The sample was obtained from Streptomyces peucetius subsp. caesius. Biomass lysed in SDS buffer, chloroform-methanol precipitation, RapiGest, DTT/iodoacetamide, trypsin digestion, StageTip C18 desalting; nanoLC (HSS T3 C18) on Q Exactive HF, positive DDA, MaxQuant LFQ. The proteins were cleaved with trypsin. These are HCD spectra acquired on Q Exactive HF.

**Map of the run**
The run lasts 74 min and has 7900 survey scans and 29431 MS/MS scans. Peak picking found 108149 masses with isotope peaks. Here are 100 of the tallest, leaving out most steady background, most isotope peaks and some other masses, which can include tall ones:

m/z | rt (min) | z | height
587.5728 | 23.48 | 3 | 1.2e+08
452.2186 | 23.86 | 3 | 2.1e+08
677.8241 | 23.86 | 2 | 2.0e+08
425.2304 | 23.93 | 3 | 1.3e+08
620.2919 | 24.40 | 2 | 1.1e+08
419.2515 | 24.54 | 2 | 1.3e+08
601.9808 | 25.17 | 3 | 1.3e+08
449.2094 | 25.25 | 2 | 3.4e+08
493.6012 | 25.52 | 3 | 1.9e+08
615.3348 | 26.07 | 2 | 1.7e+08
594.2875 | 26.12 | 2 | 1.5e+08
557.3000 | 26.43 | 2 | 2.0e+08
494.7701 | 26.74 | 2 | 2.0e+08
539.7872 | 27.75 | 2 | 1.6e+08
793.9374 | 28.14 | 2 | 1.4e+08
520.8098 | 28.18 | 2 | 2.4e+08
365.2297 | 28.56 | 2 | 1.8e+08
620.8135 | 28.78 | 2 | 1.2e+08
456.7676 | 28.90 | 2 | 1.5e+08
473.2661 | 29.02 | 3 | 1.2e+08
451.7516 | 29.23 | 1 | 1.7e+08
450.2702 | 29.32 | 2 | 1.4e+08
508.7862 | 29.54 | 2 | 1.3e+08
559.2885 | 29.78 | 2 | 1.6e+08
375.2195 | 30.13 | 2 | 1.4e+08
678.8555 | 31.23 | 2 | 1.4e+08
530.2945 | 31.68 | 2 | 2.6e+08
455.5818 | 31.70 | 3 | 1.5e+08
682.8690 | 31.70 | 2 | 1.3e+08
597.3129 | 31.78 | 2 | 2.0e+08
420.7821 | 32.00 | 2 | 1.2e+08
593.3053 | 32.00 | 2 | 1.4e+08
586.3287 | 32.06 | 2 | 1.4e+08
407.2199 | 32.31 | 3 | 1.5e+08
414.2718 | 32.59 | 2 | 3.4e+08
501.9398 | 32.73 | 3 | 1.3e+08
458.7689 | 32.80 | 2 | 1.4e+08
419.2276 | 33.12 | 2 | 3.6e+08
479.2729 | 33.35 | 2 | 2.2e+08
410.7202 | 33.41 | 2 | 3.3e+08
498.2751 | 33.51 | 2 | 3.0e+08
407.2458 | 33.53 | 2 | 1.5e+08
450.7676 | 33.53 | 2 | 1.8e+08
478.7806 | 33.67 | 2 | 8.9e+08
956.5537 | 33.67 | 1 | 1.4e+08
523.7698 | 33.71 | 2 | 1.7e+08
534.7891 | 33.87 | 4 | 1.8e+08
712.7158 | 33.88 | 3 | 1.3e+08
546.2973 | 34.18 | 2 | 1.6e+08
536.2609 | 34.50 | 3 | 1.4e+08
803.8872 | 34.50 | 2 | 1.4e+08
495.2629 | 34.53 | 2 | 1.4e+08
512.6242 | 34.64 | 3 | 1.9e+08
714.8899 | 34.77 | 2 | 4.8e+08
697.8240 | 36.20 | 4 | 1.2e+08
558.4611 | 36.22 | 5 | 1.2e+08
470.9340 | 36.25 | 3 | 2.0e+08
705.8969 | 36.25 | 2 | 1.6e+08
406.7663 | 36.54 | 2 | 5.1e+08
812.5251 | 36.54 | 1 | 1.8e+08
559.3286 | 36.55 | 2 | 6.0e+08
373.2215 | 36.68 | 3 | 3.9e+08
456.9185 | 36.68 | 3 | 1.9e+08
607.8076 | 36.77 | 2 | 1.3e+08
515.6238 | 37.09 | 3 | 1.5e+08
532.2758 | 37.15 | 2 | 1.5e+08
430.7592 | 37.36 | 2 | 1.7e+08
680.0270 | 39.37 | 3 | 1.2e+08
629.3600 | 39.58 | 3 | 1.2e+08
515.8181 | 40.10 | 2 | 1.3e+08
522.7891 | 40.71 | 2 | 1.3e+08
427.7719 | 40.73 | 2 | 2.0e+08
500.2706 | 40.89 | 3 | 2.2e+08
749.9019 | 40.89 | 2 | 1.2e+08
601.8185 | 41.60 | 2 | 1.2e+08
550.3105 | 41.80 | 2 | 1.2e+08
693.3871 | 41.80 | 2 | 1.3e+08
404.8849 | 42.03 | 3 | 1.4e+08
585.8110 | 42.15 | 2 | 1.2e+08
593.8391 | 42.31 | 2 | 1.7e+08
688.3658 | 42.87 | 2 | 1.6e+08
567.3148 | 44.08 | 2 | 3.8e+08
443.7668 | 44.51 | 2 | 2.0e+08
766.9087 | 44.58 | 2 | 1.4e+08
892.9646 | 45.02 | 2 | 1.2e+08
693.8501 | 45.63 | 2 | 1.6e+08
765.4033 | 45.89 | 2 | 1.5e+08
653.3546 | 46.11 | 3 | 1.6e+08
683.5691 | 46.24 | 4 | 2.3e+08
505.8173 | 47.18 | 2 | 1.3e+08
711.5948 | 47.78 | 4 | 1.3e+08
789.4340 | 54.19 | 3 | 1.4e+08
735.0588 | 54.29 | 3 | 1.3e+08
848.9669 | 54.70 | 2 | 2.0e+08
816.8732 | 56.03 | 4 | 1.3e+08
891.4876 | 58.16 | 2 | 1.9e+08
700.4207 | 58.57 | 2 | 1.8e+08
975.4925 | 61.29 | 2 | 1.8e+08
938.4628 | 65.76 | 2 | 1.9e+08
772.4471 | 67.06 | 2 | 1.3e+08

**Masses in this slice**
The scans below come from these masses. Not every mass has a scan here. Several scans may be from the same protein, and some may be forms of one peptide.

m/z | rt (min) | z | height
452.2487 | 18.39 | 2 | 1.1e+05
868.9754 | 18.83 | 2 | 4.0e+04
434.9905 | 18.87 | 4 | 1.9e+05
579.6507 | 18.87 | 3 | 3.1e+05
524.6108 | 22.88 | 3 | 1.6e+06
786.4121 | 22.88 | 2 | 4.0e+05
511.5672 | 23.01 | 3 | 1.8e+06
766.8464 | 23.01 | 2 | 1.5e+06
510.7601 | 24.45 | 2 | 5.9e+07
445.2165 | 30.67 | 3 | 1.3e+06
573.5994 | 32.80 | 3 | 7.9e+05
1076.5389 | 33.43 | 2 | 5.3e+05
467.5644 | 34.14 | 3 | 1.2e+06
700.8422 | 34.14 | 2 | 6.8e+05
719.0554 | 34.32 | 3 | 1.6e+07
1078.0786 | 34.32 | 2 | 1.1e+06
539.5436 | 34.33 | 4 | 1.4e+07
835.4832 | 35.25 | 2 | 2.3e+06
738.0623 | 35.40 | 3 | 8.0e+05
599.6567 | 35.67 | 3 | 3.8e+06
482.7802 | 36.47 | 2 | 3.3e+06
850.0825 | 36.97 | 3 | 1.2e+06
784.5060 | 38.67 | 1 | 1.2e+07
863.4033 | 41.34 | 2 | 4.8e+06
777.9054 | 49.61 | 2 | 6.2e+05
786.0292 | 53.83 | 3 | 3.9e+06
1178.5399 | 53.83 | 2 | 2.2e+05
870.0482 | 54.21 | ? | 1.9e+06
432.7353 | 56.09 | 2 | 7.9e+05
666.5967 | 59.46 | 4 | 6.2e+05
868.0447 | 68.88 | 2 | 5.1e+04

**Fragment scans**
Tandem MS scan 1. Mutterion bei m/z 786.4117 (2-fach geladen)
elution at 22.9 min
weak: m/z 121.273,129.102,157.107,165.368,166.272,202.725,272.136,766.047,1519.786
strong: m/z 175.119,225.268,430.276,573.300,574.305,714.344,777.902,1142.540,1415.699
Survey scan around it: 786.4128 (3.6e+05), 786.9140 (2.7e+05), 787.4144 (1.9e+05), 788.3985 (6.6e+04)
Fragment ions:
ion	m/z
y1	175.119
y4	430.276
y13	1415.699
b2	272.136
b6	714.344
b10	1142.540
y1-H2O	157.107
parent-NH3²⁺	777.902
Interpretation: RDEAIEQGKDAIAR [90%]
From: RelA/SpoT family protein (OGH68_06210, A0ABY6I529)

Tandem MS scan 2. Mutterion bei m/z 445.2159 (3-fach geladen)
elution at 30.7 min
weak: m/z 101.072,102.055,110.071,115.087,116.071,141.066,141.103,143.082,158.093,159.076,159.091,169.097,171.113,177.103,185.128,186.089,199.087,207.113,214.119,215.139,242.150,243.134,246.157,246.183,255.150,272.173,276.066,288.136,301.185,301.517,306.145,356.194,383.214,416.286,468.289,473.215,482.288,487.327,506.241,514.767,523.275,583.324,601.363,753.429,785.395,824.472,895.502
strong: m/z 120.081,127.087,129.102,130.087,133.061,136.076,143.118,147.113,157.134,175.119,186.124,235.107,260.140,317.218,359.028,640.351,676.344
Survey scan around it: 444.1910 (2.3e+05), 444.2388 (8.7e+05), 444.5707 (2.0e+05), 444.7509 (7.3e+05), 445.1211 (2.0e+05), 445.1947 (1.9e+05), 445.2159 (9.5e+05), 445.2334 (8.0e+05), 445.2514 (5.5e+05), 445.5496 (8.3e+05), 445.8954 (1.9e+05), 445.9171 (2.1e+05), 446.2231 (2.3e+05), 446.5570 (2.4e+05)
Fragment ions:
ion	m/z
y1	175.119
y2	246.157
y3	383.214
y4	482.288
y5	583.324
y6	640.351
y7	753.429
y8	824.472
y9	895.502
b2	276.066
y1-NH3	158.093
internal ALG	242.150
internal YAA	306.145
imm(H)	110.071
imm(Y)	136.076
Interpretation: DC(cam)YAALGTVHAR [99%]
From: RelA/SpoT family protein (OGH68_06210, A0ABY6I529)

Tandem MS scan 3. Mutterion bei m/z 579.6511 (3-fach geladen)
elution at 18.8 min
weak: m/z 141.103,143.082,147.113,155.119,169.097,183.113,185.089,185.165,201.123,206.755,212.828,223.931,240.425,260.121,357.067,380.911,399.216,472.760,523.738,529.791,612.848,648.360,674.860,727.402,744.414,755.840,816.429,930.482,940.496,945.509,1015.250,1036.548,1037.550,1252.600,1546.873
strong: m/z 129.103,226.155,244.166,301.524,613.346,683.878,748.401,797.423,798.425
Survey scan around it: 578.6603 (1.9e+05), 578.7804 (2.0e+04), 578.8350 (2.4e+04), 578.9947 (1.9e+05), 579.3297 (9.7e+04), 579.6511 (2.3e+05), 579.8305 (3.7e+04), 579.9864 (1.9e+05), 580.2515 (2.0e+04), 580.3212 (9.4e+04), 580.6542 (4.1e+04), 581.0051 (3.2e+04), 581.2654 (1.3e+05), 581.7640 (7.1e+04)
Fragment ions:
ion	m/z
y1	147.113
y2	244.166
y7	727.402
y12²⁺	612.848
y13²⁺	648.360
y14²⁺	683.878
y15²⁺	748.401
b2	143.082
y1-H2O	129.103
y2-H2O	226.155
Interpretation: AAVEAAQAAARPSGNKPK [90%]
From: Lon protease (lon, A0ABY6IBI5)

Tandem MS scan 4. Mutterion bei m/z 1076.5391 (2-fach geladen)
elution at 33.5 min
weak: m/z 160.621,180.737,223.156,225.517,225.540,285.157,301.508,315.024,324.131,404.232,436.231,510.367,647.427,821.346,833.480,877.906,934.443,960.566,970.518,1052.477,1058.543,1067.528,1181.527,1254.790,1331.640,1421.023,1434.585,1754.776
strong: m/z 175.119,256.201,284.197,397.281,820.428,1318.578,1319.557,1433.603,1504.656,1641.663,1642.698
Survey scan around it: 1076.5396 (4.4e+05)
Fragment ions: none made
Interpretation: unidentified

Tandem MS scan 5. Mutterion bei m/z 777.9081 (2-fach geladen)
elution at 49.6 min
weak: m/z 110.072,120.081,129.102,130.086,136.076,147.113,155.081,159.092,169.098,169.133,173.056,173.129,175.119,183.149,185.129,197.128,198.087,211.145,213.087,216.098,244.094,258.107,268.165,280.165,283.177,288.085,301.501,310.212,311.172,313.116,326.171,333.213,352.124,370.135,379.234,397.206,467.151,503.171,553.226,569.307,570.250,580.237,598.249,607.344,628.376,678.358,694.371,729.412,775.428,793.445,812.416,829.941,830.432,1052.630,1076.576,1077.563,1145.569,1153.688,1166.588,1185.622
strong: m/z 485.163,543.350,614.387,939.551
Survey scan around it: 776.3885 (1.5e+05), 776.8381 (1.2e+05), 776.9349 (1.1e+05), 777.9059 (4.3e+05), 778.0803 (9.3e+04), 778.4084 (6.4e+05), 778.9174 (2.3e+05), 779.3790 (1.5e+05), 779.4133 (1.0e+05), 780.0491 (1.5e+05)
Fragment ions: none made
Interpretation: no peptide assigned

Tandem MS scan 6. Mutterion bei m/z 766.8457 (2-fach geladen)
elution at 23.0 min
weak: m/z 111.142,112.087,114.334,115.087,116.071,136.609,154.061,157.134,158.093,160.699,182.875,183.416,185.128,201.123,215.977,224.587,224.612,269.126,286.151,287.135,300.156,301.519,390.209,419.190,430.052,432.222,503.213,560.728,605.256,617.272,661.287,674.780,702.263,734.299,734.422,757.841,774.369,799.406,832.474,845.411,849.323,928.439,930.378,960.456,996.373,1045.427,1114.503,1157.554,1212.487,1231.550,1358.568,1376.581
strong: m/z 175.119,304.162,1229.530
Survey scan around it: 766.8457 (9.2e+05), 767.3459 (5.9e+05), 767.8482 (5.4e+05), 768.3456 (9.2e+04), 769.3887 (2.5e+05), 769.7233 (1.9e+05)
Fragment ions:
ion	m/z
y1	175.119
y2	304.162
y3	419.190
y5	605.256
y6	734.299
y7	849.323
y8²⁺	503.213
y9²⁺	560.728
y10²⁺	617.272
y11²⁺	674.780
b2	185.128
b3	300.156
b7	799.406
b8	928.439
b10	1114.503
b11	1229.530
b12	1358.568
y1-NH3	158.093
y2-H2O	286.151
y2-NH3	287.135
a2	157.134
parent-H2O²⁺	757.841
imm(R-NH3)	112.087
Interpretation: IADLDRDEGEDER [99%]

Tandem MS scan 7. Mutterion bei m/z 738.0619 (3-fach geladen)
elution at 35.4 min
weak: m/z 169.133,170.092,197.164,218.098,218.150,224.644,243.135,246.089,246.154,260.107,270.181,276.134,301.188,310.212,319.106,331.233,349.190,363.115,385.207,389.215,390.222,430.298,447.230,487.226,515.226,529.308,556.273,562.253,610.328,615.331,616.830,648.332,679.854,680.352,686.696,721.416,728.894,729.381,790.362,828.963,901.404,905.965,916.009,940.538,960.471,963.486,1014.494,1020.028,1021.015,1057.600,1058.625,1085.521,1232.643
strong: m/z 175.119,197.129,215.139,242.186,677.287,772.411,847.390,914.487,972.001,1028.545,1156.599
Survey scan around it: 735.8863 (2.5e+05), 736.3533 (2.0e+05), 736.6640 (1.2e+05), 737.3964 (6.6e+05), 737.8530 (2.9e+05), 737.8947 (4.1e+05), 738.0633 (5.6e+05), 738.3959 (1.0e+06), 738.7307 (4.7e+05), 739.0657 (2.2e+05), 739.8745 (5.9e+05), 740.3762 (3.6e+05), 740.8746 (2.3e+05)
Fragment ions:
ion	m/z
y1	175.119
y10	1057.600
y10²⁺	529.308
y12²⁺	615.331
y13²⁺	679.854
y15²⁺	772.411
y16²⁺	828.963
y18²⁺	914.487
y19²⁺	972.001
y19³⁺	648.332
y20²⁺	1028.545
b2	270.181
b3	385.207
b5	556.273
y18-NH3²⁺	905.965
y19-NH3²⁺	963.486
y20-NH3²⁺	1020.028
a2	242.186
y13²⁺+i	680.352
Interpretation: (cam)-VLDGNLGKEGDEATGVAVVRR [35%]

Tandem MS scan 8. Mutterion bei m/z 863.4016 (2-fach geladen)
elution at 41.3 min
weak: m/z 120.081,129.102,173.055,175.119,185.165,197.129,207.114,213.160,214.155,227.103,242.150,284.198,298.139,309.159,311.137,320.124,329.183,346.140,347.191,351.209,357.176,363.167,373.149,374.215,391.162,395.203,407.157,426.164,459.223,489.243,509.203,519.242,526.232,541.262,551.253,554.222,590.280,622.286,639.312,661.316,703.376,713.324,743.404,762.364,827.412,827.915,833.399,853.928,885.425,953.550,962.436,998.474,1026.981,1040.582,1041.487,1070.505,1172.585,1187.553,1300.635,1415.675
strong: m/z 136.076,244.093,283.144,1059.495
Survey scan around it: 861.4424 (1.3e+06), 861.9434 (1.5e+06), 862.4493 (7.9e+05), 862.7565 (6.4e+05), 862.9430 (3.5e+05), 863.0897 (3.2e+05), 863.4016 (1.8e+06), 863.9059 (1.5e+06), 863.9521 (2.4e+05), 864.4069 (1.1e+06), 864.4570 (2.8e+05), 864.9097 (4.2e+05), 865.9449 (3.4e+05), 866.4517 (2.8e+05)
Fragment ions:
ion	m/z
y3	347.191
y5	519.242
y6	590.280
y7	661.316
y8	762.364
y9	833.399
y10	962.436
y11	1059.495
y12	1172.585
y14	1300.635
y15	1415.675
b2	311.137
b3	426.164
b5	554.222
y1-H2O	129.102
y3-H2O	329.183
y11-H2O	1041.487
a2	283.144
a5	526.232
internal DG	173.055
internal PE	227.103
internal GAL	242.150
internal DGA	244.093
internal PEA	298.139
internal FDG	320.124
internal DGAL	357.176
internal FDGA	391.162
internal PEATAA	541.262
imm(F)	120.081
imm(Y)	136.076
Interpretation: YFDGALPEATAAGDAEK [99%]

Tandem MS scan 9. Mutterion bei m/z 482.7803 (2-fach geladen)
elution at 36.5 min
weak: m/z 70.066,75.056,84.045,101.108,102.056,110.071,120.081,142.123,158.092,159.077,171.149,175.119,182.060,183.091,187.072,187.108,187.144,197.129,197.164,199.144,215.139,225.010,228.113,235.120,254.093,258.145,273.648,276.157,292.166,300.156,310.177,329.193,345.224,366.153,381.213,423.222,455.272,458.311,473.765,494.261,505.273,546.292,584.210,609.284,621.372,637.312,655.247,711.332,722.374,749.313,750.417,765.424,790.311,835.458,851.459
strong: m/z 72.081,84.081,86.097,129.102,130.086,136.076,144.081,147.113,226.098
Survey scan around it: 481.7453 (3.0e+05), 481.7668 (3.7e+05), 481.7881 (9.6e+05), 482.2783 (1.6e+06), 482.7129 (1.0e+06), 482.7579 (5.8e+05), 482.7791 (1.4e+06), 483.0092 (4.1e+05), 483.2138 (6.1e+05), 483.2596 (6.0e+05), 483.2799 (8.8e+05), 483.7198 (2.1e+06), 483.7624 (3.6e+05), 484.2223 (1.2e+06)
Fragment ions:
ion	m/z
y1	175.119
y3	345.224
y4	458.311
y5	621.372
y6	750.417
y7	851.459
b2	215.139
y1-NH3	158.092
b2-H2O	197.129
a2	187.144
imm(V)	72.081
imm(E-H2O)	84.045
imm(L/I)	86.097
imm(E)	102.056
imm(Y)	136.076
Interpretation: ITEYLAVR [95%]
From: Lon protease (lon, A0ABY6IBI5)

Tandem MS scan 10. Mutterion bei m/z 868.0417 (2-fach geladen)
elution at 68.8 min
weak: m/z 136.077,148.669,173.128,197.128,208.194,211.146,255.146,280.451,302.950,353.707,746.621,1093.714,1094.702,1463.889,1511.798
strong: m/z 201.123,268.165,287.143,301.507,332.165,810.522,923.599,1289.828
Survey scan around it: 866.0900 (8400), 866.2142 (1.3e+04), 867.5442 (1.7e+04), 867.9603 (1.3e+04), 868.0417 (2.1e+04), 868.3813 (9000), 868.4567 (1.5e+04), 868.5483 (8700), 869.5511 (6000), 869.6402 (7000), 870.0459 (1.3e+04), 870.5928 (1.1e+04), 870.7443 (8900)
Fragment ions:
ion	m/z
y8	810.522
y9	923.599
y11	1093.714
y13	1289.828
b2	201.123
b3	332.165
a2	173.128
internal PV	197.128
internal LP	211.146
internal PVA	268.165
Interpretation: SLMLPVAVLPAAALLVR as its M+1 isotope [90%]

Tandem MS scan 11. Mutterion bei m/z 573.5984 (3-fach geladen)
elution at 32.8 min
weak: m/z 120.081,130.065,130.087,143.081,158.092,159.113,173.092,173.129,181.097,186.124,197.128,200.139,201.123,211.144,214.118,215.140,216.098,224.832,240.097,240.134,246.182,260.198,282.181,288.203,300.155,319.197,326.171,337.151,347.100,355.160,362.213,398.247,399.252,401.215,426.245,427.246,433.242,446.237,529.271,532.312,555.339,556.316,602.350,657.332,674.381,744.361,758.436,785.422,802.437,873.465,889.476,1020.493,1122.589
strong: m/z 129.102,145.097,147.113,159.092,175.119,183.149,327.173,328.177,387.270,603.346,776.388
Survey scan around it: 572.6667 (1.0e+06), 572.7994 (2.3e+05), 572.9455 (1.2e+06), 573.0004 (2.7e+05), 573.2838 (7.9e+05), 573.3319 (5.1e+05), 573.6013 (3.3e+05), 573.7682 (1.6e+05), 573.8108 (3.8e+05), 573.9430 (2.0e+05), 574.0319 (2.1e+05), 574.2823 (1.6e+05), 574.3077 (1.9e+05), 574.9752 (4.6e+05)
Fragment ions:
ion	m/z
y1	175.119
y3	401.215
y4	529.271
y5	657.332
y6	744.361
b3	347.100
y1-NH3	158.092
Interpretation: ADC(cam)VNVDSLSQQPER as its M+1 isotope [70%] / ADC(cam)VN(deam)VDSLSQQPER [15%]
A deamidated peptide is hard to tell from a heavier isotope of the unmodified one.
From: RelA/SpoT family protein (OGH68_06210, A0ABY6I529)

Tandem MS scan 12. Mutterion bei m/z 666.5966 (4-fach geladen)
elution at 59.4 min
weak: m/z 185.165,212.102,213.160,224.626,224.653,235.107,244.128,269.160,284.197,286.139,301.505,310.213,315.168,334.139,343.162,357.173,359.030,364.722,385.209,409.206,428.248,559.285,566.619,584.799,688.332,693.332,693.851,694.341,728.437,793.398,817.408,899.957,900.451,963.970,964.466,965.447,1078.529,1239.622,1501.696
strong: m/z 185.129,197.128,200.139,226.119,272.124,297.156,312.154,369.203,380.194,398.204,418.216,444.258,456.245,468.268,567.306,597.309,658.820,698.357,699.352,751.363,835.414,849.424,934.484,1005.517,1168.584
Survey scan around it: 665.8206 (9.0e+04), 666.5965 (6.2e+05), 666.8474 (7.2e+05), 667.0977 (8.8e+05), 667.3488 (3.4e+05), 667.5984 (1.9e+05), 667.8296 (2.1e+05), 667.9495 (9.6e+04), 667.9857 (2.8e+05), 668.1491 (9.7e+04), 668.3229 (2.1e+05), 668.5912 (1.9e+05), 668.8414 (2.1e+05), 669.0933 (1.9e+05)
Fragment ions:
ion	m/z
y3	369.203
y4	468.268
y5	597.309
y6	698.357
y7	835.414
y7²⁺	418.216
y8	934.484
y9	1005.517
y10	1168.584
y10²⁺	584.799
y11	1239.622
y12²⁺	693.851
y13	1501.696
y13²⁺	751.363
y15²⁺	849.424
y15³⁺	566.619
y16²⁺	899.957
y18²⁺	963.970
b3	272.124
b4	385.209
b5	456.245
y7-H2O	817.408
y7-H2O²⁺	409.206
a3	244.128
a5	428.248
internal IA	185.129
internal VI-CO	185.165
internal PV	197.128
internal VI	213.160
internal PAG	226.119
internal AY	235.107
internal VIA	284.197
internal EVG	286.139
internal PAGA	297.156
internal PVD	312.154
internal DFA	334.139
internal PAGAT	398.204
y16²⁺+i	900.451
y18²⁺+i	964.466
Interpretation: GDVIALPAGATPVDFAYAVHTEVGHR [99%]
From: RelA/SpoT family protein (OGH68_06210, A0ABY6I529)

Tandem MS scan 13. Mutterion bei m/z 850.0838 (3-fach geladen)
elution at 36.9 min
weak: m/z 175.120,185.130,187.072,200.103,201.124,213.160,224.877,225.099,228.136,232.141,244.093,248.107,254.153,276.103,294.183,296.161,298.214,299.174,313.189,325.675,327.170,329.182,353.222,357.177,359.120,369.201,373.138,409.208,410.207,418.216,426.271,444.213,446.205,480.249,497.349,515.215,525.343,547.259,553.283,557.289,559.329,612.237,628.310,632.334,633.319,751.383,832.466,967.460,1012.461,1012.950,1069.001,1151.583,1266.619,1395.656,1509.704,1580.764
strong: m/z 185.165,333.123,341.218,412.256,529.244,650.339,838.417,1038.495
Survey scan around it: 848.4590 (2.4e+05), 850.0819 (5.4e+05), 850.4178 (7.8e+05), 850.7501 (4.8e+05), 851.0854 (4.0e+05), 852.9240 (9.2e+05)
Fragment ions:
ion	m/z
y1	175.120
y2	232.141
y3	369.201
y5	553.283
y6	650.339
y6²⁺	325.675
y7	751.383
y8	838.417
y9	967.460
y10	1038.495
y11	1151.583
y12	1266.619
y13	1395.656
y14	1509.704
y20²⁺	1012.461
y21²⁺	1069.001
b2	213.160
b3	341.218
b4	412.256
b5	525.343
y6-H2O	632.334
y6-NH3	633.319
a2	185.165
a5	497.349
internal AL	185.130
internal GE	187.072
internal QA	200.103
internal SH	225.099
internal VQ	228.136
internal NE	244.093
internal TPP	296.161
internal VQA	299.174
internal QAL	313.189
internal LGGE	357.177
internal NED	359.120
internal GGEE	373.138
Interpretation: LVQALGGEEAANEDIAESTPPSHGR [99%]
From: RelA/SpoT family protein (OGH68_06210, A0ABY6I529)

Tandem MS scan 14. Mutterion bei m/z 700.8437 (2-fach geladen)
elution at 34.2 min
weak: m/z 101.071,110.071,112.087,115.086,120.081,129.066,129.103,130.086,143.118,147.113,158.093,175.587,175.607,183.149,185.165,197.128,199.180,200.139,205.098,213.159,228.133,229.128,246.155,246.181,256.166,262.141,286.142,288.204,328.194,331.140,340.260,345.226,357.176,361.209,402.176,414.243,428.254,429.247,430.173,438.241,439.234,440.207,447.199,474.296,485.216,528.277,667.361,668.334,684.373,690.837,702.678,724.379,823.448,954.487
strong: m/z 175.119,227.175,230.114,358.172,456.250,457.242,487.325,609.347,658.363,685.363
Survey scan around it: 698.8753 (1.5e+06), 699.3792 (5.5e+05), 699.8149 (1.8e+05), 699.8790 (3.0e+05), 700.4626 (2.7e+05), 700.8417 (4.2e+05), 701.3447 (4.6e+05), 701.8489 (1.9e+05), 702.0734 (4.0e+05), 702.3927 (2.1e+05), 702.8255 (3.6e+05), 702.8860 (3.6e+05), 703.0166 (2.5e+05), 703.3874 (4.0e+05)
Fragment ions:
ion	m/z
y1	175.119
y5	609.347
y6	724.379
y7	823.448
y8	954.487
b2	205.098
b5	447.199
y1-NH3	158.093
b5-NH3	430.173
imm(H)	110.071
imm(R-NH3)	112.087
imm(F)	120.081
Interpretation: FGGNAMVDPSLHR [99%]

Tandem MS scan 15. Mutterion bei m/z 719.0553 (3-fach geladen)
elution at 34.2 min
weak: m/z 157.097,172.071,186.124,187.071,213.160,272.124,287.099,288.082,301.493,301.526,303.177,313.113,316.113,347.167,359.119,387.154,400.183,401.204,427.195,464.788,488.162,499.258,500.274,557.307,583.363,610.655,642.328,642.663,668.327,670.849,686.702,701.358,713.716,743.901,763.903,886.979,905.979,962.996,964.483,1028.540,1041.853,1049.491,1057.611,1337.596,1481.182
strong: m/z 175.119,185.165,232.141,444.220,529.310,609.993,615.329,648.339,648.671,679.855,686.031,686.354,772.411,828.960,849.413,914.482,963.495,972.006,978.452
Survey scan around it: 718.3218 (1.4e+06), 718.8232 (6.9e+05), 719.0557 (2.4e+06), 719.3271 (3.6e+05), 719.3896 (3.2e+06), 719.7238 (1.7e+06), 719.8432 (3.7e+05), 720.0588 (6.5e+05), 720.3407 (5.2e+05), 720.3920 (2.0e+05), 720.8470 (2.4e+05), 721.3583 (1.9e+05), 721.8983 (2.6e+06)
Fragment ions:
ion	m/z
y1	175.119
y9²⁺	464.788
y10	1057.611
y10²⁺	529.310
y12²⁺	615.329
y13²⁺	679.855
y14²⁺	743.901
y15²⁺	772.411
y16²⁺	828.960
y18²⁺	914.482
y18³⁺	609.993
y19²⁺	972.006
y19³⁺	648.339
y20²⁺	1028.540
y20³⁺	686.031
b2	213.160
y5-NH3	583.363
y13-H2O²⁺	670.849
y15-NH3²⁺	763.903
y18-NH3²⁺	905.979
y19-H2O²⁺	962.996
y19-NH3²⁺	963.495
a2	185.165
internal GV	157.097
internal GN	172.071
internal GK	186.124
internal EG	187.071
internal DGN	287.099
internal DEA	316.113
internal LDGN	400.183
y19³⁺+i	648.671
Interpretation: VLDGNLGKEGDEATGVAVVRR [99%]

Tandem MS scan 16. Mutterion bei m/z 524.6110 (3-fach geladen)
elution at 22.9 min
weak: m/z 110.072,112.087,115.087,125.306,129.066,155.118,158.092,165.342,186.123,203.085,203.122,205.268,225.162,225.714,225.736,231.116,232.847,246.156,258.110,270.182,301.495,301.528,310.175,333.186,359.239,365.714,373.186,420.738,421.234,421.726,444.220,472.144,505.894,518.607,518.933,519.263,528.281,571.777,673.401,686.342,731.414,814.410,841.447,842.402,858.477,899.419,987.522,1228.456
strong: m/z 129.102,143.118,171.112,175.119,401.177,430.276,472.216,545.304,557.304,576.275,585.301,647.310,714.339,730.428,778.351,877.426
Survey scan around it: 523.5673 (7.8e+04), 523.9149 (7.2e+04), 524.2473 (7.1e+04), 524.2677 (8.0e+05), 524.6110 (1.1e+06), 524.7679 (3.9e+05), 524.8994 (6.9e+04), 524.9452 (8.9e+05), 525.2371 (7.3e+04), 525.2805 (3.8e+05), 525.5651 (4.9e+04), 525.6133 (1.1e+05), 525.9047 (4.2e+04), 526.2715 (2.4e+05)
The same neutral mass as scan 1, at another charge and at about the same time. Shared peaks include that scan's b6, y1 and y4.
Fragment ions:
ion	m/z
y1	175.119
y2	246.156
y3	359.239
y4	430.276
y5	545.304
y6	673.401
y7	730.428
y7²⁺	365.714
y8	858.477
y9	987.522
b3	401.177
b4	472.216
b5	585.301
b6	714.339
b7	842.402
b8	899.419
b10²⁺	571.777
y1-NH3	158.092
y5-NH3	528.281
y8-NH3	841.447
y8-H2O²⁺	420.738
y8-NH3²⁺	421.234
a3	373.186
a4	444.220
a5	557.304
a6	686.342
a7	814.410
parent-H2O³⁺	518.607
parent-NH3³⁺	518.933
internal GK	186.123
internal EQ	258.110
imm(R-NH3)	112.087
parent-NH3³⁺+i	519.263
Interpretation: RDEAIEQGKDAIAR [99%]
From: RelA/SpoT family protein (OGH68_06210, A0ABY6I529)
Likely interfering peptide: AVVMAGGEGTR (2+, m/z 524.27): b2 171.112, b3 270.182, y3 333.186, y6 576.275, y7 647.310, y8 778.351, y9 877.426

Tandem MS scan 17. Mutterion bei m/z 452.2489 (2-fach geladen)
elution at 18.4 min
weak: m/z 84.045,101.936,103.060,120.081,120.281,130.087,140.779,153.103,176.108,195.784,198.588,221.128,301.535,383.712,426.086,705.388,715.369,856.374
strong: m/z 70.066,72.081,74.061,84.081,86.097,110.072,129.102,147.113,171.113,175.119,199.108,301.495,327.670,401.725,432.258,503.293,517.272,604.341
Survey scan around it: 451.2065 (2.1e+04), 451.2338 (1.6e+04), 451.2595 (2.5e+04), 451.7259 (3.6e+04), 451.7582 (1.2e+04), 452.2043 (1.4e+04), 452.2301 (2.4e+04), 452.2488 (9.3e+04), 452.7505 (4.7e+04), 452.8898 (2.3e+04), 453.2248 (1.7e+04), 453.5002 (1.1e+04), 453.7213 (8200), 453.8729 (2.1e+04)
Fragment ions:
ion	m/z
y1	175.119
y4	432.258
y5	503.293
y6	604.341
y7	705.388
y8²⁺	401.725
b2	199.108
a1	74.061
a2	171.113
imm(P)	70.066
imm(V)	72.081
Interpretation: TPTTAASVR [99%]

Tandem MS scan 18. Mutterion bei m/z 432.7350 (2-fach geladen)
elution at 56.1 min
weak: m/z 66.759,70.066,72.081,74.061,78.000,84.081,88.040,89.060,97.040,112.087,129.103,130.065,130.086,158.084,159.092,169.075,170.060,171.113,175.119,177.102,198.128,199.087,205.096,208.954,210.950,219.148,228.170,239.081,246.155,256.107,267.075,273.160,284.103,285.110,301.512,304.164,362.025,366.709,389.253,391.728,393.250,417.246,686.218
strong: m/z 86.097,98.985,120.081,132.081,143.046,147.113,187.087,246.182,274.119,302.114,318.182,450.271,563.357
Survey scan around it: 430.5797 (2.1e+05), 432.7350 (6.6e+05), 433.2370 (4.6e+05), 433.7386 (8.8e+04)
Fragment ions:
ion	m/z
y1	147.113
y2	246.182
y3	393.250
y4	450.271
y5	563.357
b2	302.114
y1-H2O	129.103
y1-NH3	130.086
y2-H2O	228.170
y6-NH3²⁺	366.709
b2-H2O	284.103
a1	88.040
a2	274.119
internal LG	171.113
internal GF-CO	177.102
internal GF	205.096
internal GFV	304.164
internal LGF	318.182
imm(V)	72.081
imm(K-NH3)	84.081
imm(L/I)	86.097
imm(F)	120.081
imm(W)	159.092
Interpretation: DWLGFVK [99%]
From: RelA/SpoT family protein (OGH68_06210, A0ABY6I529)

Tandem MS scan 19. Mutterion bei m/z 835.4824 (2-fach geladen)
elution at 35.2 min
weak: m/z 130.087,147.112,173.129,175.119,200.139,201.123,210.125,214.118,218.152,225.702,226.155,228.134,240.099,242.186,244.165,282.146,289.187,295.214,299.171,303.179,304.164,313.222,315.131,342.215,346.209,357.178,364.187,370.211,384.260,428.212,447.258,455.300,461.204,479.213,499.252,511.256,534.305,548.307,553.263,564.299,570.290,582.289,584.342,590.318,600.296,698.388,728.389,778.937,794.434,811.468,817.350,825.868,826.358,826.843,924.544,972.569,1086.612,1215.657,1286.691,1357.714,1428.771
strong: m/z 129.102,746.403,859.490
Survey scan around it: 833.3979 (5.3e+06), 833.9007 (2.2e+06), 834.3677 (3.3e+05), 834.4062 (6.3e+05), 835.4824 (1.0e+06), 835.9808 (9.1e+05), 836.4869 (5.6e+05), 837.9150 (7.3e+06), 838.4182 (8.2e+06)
Fragment ions:
ion	m/z
y1	147.112
y2	218.152
y3	289.187
y4	346.209
y5	447.258
y6	548.307
y8	746.403
y9	859.490
y10	972.569
b6	570.290
b7	698.388
b8	811.468
b9	924.544
y1-H2O	129.102
y1-NH3	130.087
y2-H2O	200.139
y2-NH3	201.123
y8-H2O	728.389
b6-NH3	553.263
internal AAA	214.118
Interpretation: ARAAAEKIIPTTTGAAK [75%]

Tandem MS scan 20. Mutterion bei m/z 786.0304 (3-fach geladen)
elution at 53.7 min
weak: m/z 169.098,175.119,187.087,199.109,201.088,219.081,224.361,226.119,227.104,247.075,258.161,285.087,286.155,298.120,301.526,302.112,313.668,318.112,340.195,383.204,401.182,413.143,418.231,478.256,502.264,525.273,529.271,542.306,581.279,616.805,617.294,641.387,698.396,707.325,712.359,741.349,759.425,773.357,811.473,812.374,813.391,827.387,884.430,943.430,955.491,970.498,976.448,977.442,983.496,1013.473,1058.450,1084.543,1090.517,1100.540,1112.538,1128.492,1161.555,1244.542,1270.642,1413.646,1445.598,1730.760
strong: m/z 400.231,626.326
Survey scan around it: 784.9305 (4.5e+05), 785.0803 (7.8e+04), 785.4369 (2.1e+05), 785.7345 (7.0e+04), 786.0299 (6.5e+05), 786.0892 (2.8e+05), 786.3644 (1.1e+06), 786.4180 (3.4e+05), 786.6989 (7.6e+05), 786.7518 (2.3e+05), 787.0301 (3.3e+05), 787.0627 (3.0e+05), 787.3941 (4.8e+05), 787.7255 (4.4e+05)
Fragment ions:
ion	m/z
y1	175.119
y4	400.231
y5	529.271
y6	626.326
y6²⁺	313.668
y7	741.349
y9	943.430
y10	1058.450
y11	1244.542
b2	286.155
b3	401.182
b6	773.357
b8	983.496
b9	1112.538
b11	1413.646
b11²⁺	707.325
b14	1730.760
y4-NH3	383.204
a2	258.161
a9	1084.543
internal PA	169.098
internal PE-CO	199.109
internal DM-CO	219.081
internal PAG	226.119
internal PE	227.104
internal DM	247.075
internal WD	302.112
internal DMA	318.112
Interpretation: VWDERSPLEWDMADPEPAGR [99%]

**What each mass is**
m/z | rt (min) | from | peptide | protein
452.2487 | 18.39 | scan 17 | TPTTAASVR | -
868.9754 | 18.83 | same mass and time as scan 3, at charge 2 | AAVEAAQAAARPSGNKPK | lon
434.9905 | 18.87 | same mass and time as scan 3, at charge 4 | AAVEAAQAAARPSGNKPK | lon
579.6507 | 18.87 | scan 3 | AAVEAAQAAARPSGNKPK | lon
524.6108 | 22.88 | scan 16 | RDEAIEQGKDAIAR | RelA/SpoT family protein (A0ABY6I529)
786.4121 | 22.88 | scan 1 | RDEAIEQGKDAIAR | RelA/SpoT family protein (A0ABY6I529)
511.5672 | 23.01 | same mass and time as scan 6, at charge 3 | IADLDRDEGEDER | -
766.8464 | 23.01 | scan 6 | IADLDRDEGEDER | -
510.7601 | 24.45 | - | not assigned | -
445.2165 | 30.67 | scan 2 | DC(cam)YAALGTVHAR | RelA/SpoT family protein (A0ABY6I529)
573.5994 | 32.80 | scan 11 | ADC(cam)VNVDSLSQQPER as its M+1 isotope (uncertain) | RelA/SpoT family protein (A0ABY6I529)
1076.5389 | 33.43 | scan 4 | not assigned | -
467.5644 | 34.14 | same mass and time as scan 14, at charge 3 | FGGNAMVDPSLHR | -
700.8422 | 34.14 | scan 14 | FGGNAMVDPSLHR | -
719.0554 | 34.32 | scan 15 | VLDGNLGKEGDEATGVAVVRR | -
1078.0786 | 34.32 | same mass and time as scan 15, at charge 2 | VLDGNLGKEGDEATGVAVVRR | -
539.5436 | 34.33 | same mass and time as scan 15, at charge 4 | VLDGNLGKEGDEATGVAVVRR | -
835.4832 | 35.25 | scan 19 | ARAAAEKIIPTTTGAAK (uncertain) | -
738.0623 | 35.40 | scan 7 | (cam)-VLDGNLGKEGDEATGVAVVRR (only a guess) | -
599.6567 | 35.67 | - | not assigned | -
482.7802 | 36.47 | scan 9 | ITEYLAVR | lon
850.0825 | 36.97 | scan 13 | LVQALGGEEAANEDIAESTPPSHGR | RelA/SpoT family protein (A0ABY6I529)
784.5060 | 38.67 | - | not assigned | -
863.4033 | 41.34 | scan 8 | YFDGALPEATAAGDAEK | -
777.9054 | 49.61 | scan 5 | not assigned | -
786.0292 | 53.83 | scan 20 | VWDERSPLEWDMADPEPAGR | -
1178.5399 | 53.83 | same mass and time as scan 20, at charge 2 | VWDERSPLEWDMADPEPAGR | -
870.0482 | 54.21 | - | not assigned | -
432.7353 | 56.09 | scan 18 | DWLGFVK | RelA/SpoT family protein (A0ABY6I529)
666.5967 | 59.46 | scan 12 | GDVIALPAGATPVDFAYAVHTEVGHR | RelA/SpoT family protein (A0ABY6I529)
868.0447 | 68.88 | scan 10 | SLMLPVAVLPAAALLVR as its M+1 isotope | -

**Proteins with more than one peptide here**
- Scans 1, 2, 11, 12, 13, 16 and 18: 6 peptides of RelA/SpoT family protein (OGH68_06210, A0ABY6I529). These scans cover residues 355-366, 494-519, 557-563, 580-593, 644-668 and 718-732 of its 827 residues.
- Scans 3 and 9: 2 peptides of Lon protease (lon, A0ABY6IBI5). These scans cover residues 40-57 and 337-344 of its 803 residues.